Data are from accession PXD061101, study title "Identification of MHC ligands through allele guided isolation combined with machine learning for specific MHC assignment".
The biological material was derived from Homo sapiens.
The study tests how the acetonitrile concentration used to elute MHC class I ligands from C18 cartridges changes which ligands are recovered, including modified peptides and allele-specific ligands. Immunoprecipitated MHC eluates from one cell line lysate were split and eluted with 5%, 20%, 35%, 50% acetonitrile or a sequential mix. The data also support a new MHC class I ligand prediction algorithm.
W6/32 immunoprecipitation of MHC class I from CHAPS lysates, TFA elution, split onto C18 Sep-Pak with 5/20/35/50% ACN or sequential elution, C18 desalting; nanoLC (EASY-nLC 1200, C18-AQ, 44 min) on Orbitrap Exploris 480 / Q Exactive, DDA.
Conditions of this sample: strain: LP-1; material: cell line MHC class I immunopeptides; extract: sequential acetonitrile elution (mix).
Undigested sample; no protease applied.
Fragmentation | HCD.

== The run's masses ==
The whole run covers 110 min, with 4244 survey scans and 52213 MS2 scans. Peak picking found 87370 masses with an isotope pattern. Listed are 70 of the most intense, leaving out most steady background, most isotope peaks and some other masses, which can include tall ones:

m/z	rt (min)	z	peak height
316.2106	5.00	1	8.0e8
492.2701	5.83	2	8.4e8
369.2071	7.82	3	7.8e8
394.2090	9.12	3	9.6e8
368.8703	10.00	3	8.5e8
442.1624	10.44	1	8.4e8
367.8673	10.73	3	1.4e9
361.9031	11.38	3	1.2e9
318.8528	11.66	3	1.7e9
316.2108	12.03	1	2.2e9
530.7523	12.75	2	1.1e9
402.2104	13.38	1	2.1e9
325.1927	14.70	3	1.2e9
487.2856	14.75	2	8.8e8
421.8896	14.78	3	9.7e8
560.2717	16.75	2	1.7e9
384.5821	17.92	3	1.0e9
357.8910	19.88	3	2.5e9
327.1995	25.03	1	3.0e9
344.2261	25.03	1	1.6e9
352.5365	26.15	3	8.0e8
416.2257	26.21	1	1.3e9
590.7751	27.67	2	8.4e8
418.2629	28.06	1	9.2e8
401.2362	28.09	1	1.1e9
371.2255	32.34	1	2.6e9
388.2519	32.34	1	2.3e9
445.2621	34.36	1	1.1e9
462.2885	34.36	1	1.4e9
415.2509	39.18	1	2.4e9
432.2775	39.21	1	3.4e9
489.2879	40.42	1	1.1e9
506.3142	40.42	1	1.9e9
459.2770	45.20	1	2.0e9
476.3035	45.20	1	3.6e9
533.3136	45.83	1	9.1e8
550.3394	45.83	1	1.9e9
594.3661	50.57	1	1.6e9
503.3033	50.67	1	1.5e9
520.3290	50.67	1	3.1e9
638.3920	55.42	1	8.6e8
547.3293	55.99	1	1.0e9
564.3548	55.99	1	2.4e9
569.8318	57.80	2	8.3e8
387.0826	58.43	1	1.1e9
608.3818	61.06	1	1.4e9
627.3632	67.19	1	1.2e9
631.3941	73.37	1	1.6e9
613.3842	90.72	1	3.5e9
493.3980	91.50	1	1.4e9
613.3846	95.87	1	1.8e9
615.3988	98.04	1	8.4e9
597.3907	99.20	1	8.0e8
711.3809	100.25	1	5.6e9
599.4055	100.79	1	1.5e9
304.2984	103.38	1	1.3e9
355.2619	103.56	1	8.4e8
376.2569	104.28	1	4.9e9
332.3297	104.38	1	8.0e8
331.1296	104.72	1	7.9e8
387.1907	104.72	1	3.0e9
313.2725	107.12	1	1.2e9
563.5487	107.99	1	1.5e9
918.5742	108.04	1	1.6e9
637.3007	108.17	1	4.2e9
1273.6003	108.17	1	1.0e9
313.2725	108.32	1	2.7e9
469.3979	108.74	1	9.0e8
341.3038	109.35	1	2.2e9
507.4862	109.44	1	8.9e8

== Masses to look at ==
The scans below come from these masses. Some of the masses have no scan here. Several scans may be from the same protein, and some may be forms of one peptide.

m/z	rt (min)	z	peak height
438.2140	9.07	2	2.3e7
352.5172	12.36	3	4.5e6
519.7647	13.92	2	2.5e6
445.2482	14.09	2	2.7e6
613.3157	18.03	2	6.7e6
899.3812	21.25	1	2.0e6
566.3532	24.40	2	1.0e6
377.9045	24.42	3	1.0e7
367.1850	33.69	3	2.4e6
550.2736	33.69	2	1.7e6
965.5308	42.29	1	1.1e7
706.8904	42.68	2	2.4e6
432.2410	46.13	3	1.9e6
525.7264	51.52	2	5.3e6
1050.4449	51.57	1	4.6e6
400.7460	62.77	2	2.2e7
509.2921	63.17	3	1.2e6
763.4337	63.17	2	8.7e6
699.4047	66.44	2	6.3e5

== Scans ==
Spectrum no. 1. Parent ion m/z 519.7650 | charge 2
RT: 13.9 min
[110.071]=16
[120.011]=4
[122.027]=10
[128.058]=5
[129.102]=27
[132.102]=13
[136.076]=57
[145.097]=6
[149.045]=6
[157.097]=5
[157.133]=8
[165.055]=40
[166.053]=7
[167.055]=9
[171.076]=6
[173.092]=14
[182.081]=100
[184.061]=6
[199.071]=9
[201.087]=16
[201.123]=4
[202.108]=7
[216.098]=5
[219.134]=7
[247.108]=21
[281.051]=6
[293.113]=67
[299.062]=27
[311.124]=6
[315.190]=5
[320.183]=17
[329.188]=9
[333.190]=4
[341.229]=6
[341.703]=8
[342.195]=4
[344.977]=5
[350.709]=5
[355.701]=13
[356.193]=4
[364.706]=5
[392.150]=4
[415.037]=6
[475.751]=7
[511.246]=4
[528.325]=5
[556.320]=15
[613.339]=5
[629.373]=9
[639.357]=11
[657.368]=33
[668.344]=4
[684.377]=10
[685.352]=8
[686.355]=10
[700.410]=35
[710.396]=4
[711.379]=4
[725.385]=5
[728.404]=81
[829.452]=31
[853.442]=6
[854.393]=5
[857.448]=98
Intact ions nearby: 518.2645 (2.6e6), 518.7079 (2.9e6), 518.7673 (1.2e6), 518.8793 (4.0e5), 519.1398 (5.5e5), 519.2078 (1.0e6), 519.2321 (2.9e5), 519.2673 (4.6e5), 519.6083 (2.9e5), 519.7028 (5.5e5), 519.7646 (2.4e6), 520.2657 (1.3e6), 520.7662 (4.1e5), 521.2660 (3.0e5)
Annotated peaks: 182.081 is y1; 311.124 is y2; 854.393 is y7; 341.229 is b3; 556.320 is b5; 657.368 is b6; 329.188 is b6++; 728.404 is b7; 364.706 is b7++; 857.448 is b8; 293.113 is y2-H2O; 639.357 is b6-H2O; 320.183 is b6-H2O++; 710.396 is b7-H2O; 711.379 is b7-NH3; 355.701 is b7-H2O++; 356.193 is b7-NH3++; 157.133 is a2; 528.325 is a5; 629.373 is a6; 700.410 is a7; 829.452 is a8; 511.246 is prec-NH3++; 145.097 is int. TA-CO; 173.092 is int. TA; 201.087 is int. AE; 216.098 is int. SQ; 136.076 is immonium Y
Candidate: ALRSQTAEY (confident, 99%)
Source protein: Deubiquitinase OTUD6B (OTUD6B, Q8N6M0)

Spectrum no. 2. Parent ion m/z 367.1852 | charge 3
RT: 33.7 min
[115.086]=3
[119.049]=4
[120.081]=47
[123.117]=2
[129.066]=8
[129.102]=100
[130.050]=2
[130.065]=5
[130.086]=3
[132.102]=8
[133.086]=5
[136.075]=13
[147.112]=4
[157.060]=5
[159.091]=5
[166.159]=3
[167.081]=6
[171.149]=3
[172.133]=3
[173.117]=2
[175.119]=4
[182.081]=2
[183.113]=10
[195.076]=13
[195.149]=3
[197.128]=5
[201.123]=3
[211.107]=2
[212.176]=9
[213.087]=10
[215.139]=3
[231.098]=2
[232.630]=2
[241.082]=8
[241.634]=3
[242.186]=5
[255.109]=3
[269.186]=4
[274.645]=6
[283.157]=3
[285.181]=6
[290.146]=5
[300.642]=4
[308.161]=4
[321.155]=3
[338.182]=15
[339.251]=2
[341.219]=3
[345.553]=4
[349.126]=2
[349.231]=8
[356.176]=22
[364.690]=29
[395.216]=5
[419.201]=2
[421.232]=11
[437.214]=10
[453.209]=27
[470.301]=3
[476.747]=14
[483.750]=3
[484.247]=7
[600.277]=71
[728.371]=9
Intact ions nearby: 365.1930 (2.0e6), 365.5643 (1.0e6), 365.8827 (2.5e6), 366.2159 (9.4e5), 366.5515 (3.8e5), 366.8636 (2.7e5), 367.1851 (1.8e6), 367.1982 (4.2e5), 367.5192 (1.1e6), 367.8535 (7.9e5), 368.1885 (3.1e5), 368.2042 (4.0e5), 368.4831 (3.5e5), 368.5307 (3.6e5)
Annotated peaks: 182.081 is y1; 338.182 is y2; 453.209 is y3; 600.277 is y4; 300.642 is y4++; 728.371 is y5; 364.690 is y5++; 421.232 is y6++; 321.155 is y2-NH3; 356.176 is y5-NH3++; 476.747 is y7-H2O++; 241.082 is b2-H2O; 241.634 is b4-H2O++; 231.098 is a2; 242.186 is int. LK; 419.201 is int. FDR; 120.081 is immonium F; 136.075 is immonium Y
Candidate: EELKFDRY (confident, 99%)
Source protein: Protein HTATIP2 (HTATIP2, Q9BUP3)

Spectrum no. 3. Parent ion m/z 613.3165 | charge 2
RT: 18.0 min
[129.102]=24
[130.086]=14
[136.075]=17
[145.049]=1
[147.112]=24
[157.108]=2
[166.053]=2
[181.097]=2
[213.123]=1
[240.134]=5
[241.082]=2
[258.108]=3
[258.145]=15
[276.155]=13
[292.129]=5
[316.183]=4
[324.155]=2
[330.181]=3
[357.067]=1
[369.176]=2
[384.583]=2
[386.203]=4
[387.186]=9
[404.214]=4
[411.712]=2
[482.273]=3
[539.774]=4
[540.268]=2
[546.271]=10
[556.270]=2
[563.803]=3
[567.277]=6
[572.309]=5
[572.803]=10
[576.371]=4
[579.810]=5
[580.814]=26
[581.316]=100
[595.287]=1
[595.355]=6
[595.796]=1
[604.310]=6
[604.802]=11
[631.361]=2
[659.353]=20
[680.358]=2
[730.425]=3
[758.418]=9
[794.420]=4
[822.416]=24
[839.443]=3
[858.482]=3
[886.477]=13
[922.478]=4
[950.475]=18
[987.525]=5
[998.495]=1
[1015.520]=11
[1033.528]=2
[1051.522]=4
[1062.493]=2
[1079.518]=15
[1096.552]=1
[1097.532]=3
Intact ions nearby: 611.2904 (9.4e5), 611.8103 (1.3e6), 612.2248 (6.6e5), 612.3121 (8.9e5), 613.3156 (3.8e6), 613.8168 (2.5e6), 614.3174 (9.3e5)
Annotated peaks: 147.112 is y1; 276.155 is y2; 404.214 is y3; 567.277 is y4; 680.358 is y5; 546.271 is b4; 659.353 is b5; 330.181 is b5++; 822.416 is b6; 411.712 is b6++; 950.475 is b7; 1079.518 is b8; 540.268 is b8++; 129.102 is y1-H2O; 130.086 is y1-NH3; 258.145 is y2-H2O; 386.203 is y3-H2O; 387.186 is y3-NH3; 482.273 is b4-CH4SO; 595.355 is b5-CH4SO; 758.418 is b6-CH4SO; 886.477 is b7-CH4SO; 1015.520 is b8-CH4SO; 1062.493 is b8-NH3; 631.361 is a5; 794.420 is a6; 922.478 is a7; 1051.522 is a8; 581.316 is prec-CH4SO++; 604.310 is prec-H2O++; 604.802 is prec-NH3++; 258.108 is int. QE; 292.129 is int. YQ; 136.075 is immonium Y
Candidate: RLM[+15.9949]EIYQEK (confident, 99%)
Source protein: Stalled ribosome sensor GCN1 (GCN1, Q92616)

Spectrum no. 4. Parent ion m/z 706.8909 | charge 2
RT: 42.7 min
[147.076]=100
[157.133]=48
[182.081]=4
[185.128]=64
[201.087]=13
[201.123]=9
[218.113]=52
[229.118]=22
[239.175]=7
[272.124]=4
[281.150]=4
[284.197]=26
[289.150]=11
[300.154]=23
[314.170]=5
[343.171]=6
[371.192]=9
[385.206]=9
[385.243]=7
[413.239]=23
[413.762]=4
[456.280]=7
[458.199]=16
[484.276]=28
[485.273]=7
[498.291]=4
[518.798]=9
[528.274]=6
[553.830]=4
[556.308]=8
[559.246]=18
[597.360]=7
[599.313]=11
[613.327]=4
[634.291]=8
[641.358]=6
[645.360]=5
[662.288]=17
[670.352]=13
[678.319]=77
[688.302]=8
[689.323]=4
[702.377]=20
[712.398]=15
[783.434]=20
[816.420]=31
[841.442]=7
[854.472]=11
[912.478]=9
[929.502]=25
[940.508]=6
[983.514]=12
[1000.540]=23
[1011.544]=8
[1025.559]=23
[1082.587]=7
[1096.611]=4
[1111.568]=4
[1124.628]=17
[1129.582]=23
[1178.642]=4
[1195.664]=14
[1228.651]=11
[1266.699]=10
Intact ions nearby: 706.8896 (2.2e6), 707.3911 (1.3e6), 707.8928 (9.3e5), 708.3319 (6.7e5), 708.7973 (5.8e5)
Annotated peaks: 147.076 is y1; 218.113 is y2; 289.150 is y3; 645.360 is y6; 702.377 is y7; 816.420 is y8; 929.502 is y9; 1000.540 is y10; 1129.582 is y11; 1228.651 is y12; 185.128 is b2; 284.197 is b3; 413.239 is b4; 484.276 is b5; 597.360 is b6; 1025.559 is b10; 1124.628 is b11; 1195.664 is b12; 1266.699 is b13; 201.087 is y2-NH3; 272.124 is y3-NH3; 371.192 is y4-NH3; 912.478 is y9-NH3; 983.514 is y10-NH3; 1111.568 is y11-H2O; 1178.642 is b12-NH3; 157.133 is a2; 385.243 is a4; 456.280 is a5; 201.123 is int. VE-CO; 229.118 is int. VE; 300.154 is int. VEA; 314.170 is int. EAL
Candidate: AIVEALNGKEVAAQ (confident, 99%)
Source protein: Parkinson disease protein 7 (PARK7, Q99497)

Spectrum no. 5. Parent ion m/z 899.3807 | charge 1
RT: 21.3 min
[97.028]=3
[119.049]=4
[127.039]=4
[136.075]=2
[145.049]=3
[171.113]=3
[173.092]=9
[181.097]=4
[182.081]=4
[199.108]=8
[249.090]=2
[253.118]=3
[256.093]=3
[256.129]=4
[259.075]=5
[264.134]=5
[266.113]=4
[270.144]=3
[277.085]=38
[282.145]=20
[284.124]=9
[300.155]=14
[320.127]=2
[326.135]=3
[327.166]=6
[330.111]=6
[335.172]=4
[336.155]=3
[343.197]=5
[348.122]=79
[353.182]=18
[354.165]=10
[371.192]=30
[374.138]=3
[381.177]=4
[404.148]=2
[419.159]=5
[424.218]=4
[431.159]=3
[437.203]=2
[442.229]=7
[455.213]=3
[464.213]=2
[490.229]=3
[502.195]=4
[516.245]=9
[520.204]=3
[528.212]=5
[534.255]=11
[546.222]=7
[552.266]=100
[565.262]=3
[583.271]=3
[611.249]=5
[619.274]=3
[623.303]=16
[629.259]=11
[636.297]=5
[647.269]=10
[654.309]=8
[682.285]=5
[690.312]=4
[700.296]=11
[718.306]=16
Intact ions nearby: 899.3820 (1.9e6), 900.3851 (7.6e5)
Annotated peaks: 182.081 is y1; 253.118 is y2; 354.165 is y3; 455.213 is y4; 552.266 is y5; 623.303 is y6; 277.085 is b2; 348.122 is b3; 546.222 is b5; 647.269 is b6; 718.306 is b7; 336.155 is y3-H2O; 437.203 is y4-H2O; 534.255 is y5-H2O; 284.124 is b3-CH4SO; 381.177 is b4-CH4SO; 528.212 is b5-H2O; 583.271 is b6-CH4SO; 629.259 is b6-H2O; 654.309 is b7-CH4SO; 700.296 is b7-H2O; 249.090 is a2; 320.127 is a3; 619.274 is a6; 690.312 is a7; 171.113 is int. PT-CO; 173.092 is int. TA; 181.097 is int. PT-H2O; 199.108 is int. PT; 270.144 is int. APT; 282.145 is int. PTT-H2O; 300.155 is int. PTT; 371.192 is int. APTT; 136.075 is immonium Y
Candidate: M[+15.9949]EAPTTAY (confident, 99%)
Source protein: Hematopoietic lineage cell-specific protein (HCLS1, P14317)

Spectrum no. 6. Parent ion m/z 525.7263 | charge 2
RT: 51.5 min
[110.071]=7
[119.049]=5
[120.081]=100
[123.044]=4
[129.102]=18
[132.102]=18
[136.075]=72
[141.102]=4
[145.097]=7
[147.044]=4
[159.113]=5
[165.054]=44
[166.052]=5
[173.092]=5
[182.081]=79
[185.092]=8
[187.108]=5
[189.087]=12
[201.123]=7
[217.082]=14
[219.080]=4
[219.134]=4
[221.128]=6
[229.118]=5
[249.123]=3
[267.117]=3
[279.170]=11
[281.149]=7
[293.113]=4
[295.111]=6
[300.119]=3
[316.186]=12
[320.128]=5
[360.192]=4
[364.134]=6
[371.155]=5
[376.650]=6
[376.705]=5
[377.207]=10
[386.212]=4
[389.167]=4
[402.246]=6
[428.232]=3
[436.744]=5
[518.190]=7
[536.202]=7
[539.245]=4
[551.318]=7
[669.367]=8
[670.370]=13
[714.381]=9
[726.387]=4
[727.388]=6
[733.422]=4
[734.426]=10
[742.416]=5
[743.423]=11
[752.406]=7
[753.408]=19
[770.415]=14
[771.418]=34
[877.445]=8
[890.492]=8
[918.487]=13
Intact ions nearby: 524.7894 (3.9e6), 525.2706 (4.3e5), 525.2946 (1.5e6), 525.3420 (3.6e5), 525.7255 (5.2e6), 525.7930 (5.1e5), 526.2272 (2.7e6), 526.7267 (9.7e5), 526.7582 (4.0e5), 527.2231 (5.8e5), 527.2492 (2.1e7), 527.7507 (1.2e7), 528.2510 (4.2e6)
Annotated peaks: 182.081 is y1; 281.149 is y2; 217.082 is b2; 389.167 is b4; 536.202 is b5; 300.119 is b3-H2O; 371.155 is b4-H2O; 518.190 is b5-H2O; 189.087 is a2; 145.097 is int. TA-CO; 159.113 is int. SV-CO; 173.092 is int. TA; 187.108 is int. SV; 219.080 is int. AM[+15.9949]; 267.117 is int. M[+15.9949]F-CO; 295.111 is int. M[+15.9949]F; 320.128 is int. TAM[+15.9949]; 120.081 is immonium F; 136.075 is immonium Y
Candidate: SETAM[+15.9949]FSVY (confident, 99%)
Source protein: Protein phosphatase 1G (PPM1G, O15355)

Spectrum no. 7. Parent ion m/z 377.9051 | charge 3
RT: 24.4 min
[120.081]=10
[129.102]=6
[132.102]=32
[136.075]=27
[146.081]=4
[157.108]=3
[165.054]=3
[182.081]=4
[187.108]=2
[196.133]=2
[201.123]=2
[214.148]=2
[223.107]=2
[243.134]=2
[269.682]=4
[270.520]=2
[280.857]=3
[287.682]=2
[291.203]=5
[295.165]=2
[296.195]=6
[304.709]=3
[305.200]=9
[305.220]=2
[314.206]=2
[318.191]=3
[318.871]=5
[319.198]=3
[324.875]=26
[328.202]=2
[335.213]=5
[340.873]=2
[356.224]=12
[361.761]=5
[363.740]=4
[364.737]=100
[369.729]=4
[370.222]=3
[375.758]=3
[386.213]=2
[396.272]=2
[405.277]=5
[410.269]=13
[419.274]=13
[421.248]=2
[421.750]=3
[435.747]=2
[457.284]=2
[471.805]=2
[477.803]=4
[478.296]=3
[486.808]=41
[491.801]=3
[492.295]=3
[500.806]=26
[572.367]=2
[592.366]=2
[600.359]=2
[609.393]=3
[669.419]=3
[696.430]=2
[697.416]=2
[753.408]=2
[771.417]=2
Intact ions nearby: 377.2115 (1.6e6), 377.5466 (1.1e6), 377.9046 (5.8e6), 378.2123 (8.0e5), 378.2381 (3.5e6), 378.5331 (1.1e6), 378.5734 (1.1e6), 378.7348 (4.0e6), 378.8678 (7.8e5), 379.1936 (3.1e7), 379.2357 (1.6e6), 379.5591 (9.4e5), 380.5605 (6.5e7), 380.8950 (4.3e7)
Annotated peaks: 132.102 is y1; 295.165 is y2; 269.682 is b4++; 375.758 is b6++; 419.274 is b7++; 500.806 is b8++; 491.801 is b8-H2O++; 492.295 is b8-NH3++; 136.075 is immonium Y
Candidate: RPRKVISYL (confident, 99%)
Source protein: PMS1 protein homolog 1 (PMS1, P54277)

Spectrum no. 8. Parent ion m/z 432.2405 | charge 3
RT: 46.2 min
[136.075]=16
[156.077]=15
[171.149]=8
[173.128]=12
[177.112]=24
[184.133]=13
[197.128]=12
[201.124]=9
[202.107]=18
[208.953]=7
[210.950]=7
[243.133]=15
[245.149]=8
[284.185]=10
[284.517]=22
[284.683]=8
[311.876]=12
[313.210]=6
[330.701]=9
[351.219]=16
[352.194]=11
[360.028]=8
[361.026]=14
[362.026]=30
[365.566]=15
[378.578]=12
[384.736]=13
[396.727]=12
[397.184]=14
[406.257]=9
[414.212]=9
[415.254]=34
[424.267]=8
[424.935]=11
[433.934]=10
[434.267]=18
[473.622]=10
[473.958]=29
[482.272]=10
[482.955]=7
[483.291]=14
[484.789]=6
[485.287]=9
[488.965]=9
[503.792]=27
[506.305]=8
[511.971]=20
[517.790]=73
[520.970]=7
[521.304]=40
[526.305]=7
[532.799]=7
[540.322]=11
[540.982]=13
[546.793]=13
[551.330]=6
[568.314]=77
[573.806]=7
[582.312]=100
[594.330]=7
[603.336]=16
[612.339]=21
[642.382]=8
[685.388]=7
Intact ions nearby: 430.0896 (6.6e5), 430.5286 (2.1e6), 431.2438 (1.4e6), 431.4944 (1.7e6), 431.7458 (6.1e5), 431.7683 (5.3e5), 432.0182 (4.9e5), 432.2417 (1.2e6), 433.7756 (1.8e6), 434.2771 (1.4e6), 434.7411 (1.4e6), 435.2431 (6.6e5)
Annotated peaks: 612.339 is y10++; 424.267 is b4; 396.727 is b7++; 517.790 is b9++; 582.312 is b10++; 243.133 is y2-H2O; 603.336 is y10-H2O++; 406.257 is b4-H2O; 482.272 is int. PDRL
Candidate: APRVPDRLEEL (confident, 99%)
Source protein: O-phosphoseryl-tRNA(Sec) selenium transferase (SEPSECS, Q9HD40)

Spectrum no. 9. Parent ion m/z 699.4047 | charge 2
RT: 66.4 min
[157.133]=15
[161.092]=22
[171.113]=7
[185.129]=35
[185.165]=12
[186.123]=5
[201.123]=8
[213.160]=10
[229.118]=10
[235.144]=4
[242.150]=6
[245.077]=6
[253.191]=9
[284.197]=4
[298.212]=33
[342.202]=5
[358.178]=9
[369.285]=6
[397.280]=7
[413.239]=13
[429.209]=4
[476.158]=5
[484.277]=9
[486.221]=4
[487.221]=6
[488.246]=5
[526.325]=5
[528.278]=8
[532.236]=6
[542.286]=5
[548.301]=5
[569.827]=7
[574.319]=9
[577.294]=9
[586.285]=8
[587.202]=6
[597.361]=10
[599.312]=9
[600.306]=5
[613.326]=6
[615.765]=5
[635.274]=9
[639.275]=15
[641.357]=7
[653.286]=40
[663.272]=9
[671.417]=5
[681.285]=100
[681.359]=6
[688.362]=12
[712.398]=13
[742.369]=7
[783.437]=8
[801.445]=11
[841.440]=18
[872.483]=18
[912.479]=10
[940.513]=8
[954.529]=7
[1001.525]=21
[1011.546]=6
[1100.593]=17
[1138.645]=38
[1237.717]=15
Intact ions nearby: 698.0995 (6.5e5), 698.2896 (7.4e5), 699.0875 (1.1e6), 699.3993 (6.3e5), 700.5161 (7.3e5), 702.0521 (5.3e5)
Annotated peaks: 161.092 is y2; 574.319 is y6; 688.362 is y7; 801.445 is y8; 872.483 is y9; 1001.525 is y10; 1100.593 is y11; 185.129 is b2; 298.212 is b3; 397.280 is b4; 526.325 is b5; 597.361 is b6; 1138.645 is b11; 569.827 is b11++; 1237.717 is b12; 242.150 is y3-H2O; 783.437 is y8-H2O; 542.286 is y11-NH3++; 157.133 is a2; 369.285 is a4; 284.197 is int. AIV; 342.202 is int. IVE; 413.239 is int. AIVE; 429.209 is int. NGKE
Candidate: LAIVEALNGKEVAA (confident, 99%)
Source protein: Parkinson disease protein 7 (PARK7, Q99497)

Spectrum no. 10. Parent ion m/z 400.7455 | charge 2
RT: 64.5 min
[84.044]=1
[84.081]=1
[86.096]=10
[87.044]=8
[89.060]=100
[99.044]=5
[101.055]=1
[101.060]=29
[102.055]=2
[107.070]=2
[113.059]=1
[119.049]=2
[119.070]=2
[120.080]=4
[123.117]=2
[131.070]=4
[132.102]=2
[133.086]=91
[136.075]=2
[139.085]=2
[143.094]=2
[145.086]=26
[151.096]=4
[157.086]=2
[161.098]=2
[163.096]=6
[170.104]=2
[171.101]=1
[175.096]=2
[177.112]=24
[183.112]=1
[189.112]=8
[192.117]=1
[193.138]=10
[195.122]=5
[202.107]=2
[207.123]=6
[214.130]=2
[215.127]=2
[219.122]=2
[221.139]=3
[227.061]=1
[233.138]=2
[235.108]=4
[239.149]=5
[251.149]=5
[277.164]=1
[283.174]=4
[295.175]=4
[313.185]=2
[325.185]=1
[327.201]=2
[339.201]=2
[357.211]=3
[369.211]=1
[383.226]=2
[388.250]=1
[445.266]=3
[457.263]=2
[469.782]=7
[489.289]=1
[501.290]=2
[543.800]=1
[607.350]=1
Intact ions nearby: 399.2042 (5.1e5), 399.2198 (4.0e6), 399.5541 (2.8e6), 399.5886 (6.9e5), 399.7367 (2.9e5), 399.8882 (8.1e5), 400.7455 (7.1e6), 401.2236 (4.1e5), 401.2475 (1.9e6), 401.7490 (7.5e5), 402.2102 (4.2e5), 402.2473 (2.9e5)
Annotated peaks: no ion series assigned
Candidate: no peptide assigned

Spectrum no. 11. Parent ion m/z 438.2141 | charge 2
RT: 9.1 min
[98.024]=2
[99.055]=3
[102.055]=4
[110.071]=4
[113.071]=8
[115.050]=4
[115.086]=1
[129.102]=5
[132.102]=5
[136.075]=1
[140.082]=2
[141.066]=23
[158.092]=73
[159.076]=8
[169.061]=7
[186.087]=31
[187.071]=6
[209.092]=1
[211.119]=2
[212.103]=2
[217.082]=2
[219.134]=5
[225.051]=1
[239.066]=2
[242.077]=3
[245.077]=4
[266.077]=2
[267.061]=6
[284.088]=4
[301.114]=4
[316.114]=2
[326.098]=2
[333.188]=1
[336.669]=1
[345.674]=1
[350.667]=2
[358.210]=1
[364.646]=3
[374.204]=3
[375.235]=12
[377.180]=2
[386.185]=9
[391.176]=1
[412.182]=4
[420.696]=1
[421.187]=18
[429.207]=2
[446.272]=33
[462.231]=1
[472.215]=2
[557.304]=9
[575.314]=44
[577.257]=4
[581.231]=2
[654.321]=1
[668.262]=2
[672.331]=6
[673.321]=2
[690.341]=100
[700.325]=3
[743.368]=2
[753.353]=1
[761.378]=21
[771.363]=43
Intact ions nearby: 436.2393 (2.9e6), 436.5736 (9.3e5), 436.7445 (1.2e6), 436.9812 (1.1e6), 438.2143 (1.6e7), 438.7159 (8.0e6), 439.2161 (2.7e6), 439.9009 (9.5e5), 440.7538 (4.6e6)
Annotated peaks: 132.102 is y1; 219.134 is y2; 375.235 is y3; 446.272 is y4; 575.314 is y5; 690.341 is y6; 345.674 is y6++; 761.378 is y7; 186.087 is b2; 301.114 is b3; 358.210 is y3-NH3; 557.304 is y5-H2O; 672.331 is y6-H2O; 673.321 is y6-NH3; 336.669 is y6-H2O++; 743.368 is y7-H2O; 169.061 is b2-NH3; 284.088 is b3-NH3; 158.092 is a2; 429.207 is prec-H2O++; 159.076 is int. AD-CO; 187.071 is int. AD; 217.082 is int. DE-CO; 245.077 is int. DE; 316.114 is int. ADE; 472.215 is int. DEAR; 102.055 is immonium E
Candidate: NADEARSL (confident, 98%)
Source protein: Eukaryotic translation initiation factor 1A, Y-chromosomal (EIF1AY, O14602) (or a close relative)

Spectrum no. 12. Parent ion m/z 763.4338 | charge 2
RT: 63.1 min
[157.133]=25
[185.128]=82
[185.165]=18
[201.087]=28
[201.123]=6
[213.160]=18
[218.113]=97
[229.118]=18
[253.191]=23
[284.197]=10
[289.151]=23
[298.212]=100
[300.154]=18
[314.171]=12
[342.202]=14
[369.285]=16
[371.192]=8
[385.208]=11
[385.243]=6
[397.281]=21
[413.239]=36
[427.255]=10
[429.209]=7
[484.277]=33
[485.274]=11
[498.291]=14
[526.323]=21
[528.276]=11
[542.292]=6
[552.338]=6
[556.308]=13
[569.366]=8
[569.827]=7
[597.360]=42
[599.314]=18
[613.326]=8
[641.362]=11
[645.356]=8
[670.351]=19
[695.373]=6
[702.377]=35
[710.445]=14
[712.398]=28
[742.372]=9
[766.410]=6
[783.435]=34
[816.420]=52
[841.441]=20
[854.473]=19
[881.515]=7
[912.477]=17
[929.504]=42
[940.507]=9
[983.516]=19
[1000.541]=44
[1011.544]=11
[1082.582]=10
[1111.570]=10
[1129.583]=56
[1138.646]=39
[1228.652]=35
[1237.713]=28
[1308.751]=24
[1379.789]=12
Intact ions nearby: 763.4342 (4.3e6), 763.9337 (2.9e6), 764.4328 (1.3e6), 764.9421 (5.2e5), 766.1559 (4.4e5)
Compared with scan 4, this peptide measures about 113.09 Da heavier. The peaks in common include scan 4's y3, y6, y7, y8, y9, y10, y11 and y12. Moved by the same mass: that scan's b2 to 298.212 (b3 here), b3 to 397.281 (b4 here), b4 to 526.323 (b5 here), b5 to 597.360 (b6 here), b6 to 710.445 (b7 here).
Annotated peaks: 218.113 is y2; 289.151 is y3; 645.356 is y6; 702.377 is y7; 816.420 is y8; 929.504 is y9; 1000.541 is y10; 1129.583 is y11; 1228.652 is y12; 185.128 is b2; 298.212 is b3; 397.281 is b4; 526.323 is b5; 597.360 is b6; 710.445 is b7; 881.515 is b9; 1138.646 is b11; 569.827 is b11++; 1237.713 is b12; 1308.751 is b13; 1379.789 is b14; 201.087 is y2-NH3; 371.192 is y4-NH3; 912.477 is y9-NH3; 983.516 is y10-NH3; 1111.570 is y11-H2O; 157.133 is a2; 369.285 is a4; 569.366 is a6; 185.165 is int. IV-CO; 201.123 is int. VE-CO; 213.160 is int. IV; 229.118 is int. VE; 284.197 is int. AIV; 300.154 is int. VEA; 314.171 is int. EAL; 342.202 is int. IVE; 413.239 is int. AIVE; 429.209 is int. NGKE
Candidate: LAIVEALNGKEVAAQ (confident, 99%)
Source protein: Parkinson disease protein 7 (PARK7, Q99497)

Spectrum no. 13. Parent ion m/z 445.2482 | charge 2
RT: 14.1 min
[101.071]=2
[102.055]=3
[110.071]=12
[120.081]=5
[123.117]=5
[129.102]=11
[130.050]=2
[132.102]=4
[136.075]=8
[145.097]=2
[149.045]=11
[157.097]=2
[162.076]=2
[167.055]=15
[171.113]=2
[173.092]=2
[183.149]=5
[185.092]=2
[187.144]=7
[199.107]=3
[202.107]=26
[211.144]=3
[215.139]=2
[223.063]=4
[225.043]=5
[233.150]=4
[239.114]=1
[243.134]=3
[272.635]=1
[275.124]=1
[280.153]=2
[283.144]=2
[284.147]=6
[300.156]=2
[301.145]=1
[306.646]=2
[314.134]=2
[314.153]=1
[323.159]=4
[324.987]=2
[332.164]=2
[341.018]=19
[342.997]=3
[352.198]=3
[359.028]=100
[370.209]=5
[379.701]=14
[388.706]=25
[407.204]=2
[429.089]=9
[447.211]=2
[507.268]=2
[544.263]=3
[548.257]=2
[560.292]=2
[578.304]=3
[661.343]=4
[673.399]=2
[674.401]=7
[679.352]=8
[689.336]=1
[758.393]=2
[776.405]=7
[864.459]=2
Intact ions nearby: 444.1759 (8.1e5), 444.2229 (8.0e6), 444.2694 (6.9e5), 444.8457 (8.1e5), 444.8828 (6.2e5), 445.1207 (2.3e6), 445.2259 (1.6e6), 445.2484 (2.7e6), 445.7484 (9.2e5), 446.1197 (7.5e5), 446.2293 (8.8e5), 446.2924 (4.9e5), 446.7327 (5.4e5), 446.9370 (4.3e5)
Annotated peaks: 132.102 is y1; 233.150 is y2; 370.209 is y3; 507.268 is y4; 578.304 is y5; 679.352 is y6; 776.405 is y7; 388.706 is y7++; 211.144 is b2; 758.393 is b7; 379.701 is b7++; 215.139 is y2-H2O; 352.198 is y3-H2O; 560.292 is y5-H2O; 661.343 is y6-H2O; 183.149 is a2; 407.204 is int. PTAH; 447.211 is int. TAHH; 544.263 is int. PTAHH; 110.071 is immonium H
Candidate: LPTAHHTL (confident, 99%)
Source protein: NADH-cytochrome b5 reductase 1 (CYB5R1, Q9UHQ9)

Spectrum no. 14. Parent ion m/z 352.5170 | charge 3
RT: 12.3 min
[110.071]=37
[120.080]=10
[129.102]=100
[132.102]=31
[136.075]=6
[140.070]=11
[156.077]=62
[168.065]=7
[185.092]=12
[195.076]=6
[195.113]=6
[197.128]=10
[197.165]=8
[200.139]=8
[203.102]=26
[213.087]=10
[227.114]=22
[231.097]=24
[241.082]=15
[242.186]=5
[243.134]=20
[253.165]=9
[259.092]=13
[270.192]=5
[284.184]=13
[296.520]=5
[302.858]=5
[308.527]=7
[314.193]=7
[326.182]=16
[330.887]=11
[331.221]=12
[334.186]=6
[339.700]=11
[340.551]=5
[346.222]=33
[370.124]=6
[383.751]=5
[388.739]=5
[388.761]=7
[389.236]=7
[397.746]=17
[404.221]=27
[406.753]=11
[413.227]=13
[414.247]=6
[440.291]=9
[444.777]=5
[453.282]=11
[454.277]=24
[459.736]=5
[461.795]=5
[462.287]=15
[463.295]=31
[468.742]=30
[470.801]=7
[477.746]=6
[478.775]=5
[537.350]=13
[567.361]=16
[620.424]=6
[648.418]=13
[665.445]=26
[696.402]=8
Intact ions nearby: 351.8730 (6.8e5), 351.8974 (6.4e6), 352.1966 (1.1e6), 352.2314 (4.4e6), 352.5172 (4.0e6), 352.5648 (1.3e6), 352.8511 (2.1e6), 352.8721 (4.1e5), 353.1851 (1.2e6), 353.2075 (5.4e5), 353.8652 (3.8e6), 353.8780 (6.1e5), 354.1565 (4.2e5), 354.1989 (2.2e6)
Annotated peaks: 156.077 is y1; 227.114 is y2; 326.182 is y3; 454.277 is y4; 567.361 is y5; 284.184 is y5++; 696.402 is y6; 413.227 is y7++; 477.746 is y8++; 231.097 is b2; 339.700 is y6-H2O++; 404.221 is y7-H2O++; 468.742 is y8-H2O++; 213.087 is b2-H2O; 203.102 is a2; 110.071 is immonium H
Candidate: TEEELKVAH (confident, 99%)
Source protein: Centromere-associated protein E (CENPE, Q02224)

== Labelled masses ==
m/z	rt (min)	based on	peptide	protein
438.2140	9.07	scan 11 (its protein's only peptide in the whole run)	NADEARSL	EIF1AY (or a close relative) (rests on one peptide)
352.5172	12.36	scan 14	TEEELKVAH	CENPE
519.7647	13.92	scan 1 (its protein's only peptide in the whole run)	ALRSQTAEY	OTUD6B (rests on one peptide)
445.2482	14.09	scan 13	LPTAHHTL	CYB5R1
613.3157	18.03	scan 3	RLM[+15.9949]EIYQEK	GCN1
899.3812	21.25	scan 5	M[+15.9949]EAPTTAY	HCLS1
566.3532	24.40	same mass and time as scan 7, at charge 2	RPRKVISYL	PMS1
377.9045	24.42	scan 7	RPRKVISYL	PMS1
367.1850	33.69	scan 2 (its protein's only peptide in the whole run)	EELKFDRY	HTATIP2 (rests on one peptide)
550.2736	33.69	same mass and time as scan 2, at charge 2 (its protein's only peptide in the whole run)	EELKFDRY	HTATIP2 (rests on one peptide)
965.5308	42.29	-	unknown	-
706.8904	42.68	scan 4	AIVEALNGKEVAAQ	PARK7
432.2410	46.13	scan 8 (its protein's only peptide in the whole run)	APRVPDRLEEL	SEPSECS (rests on one peptide)
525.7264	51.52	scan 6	SETAM[+15.9949]FSVY	PPM1G
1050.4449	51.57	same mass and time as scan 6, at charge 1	SETAM[+15.9949]FSVY	PPM1G
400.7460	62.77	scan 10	unknown	-
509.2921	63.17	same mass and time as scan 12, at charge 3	LAIVEALNGKEVAAQ	PARK7
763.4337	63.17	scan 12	LAIVEALNGKEVAAQ	PARK7
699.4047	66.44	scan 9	LAIVEALNGKEVAA	PARK7

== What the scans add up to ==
- Scans 4, 9 and 12: 3 peptides of Parkinson disease protein 7 (PARK7, Q99497). These scans cover residues 166-180 of its 189 residues.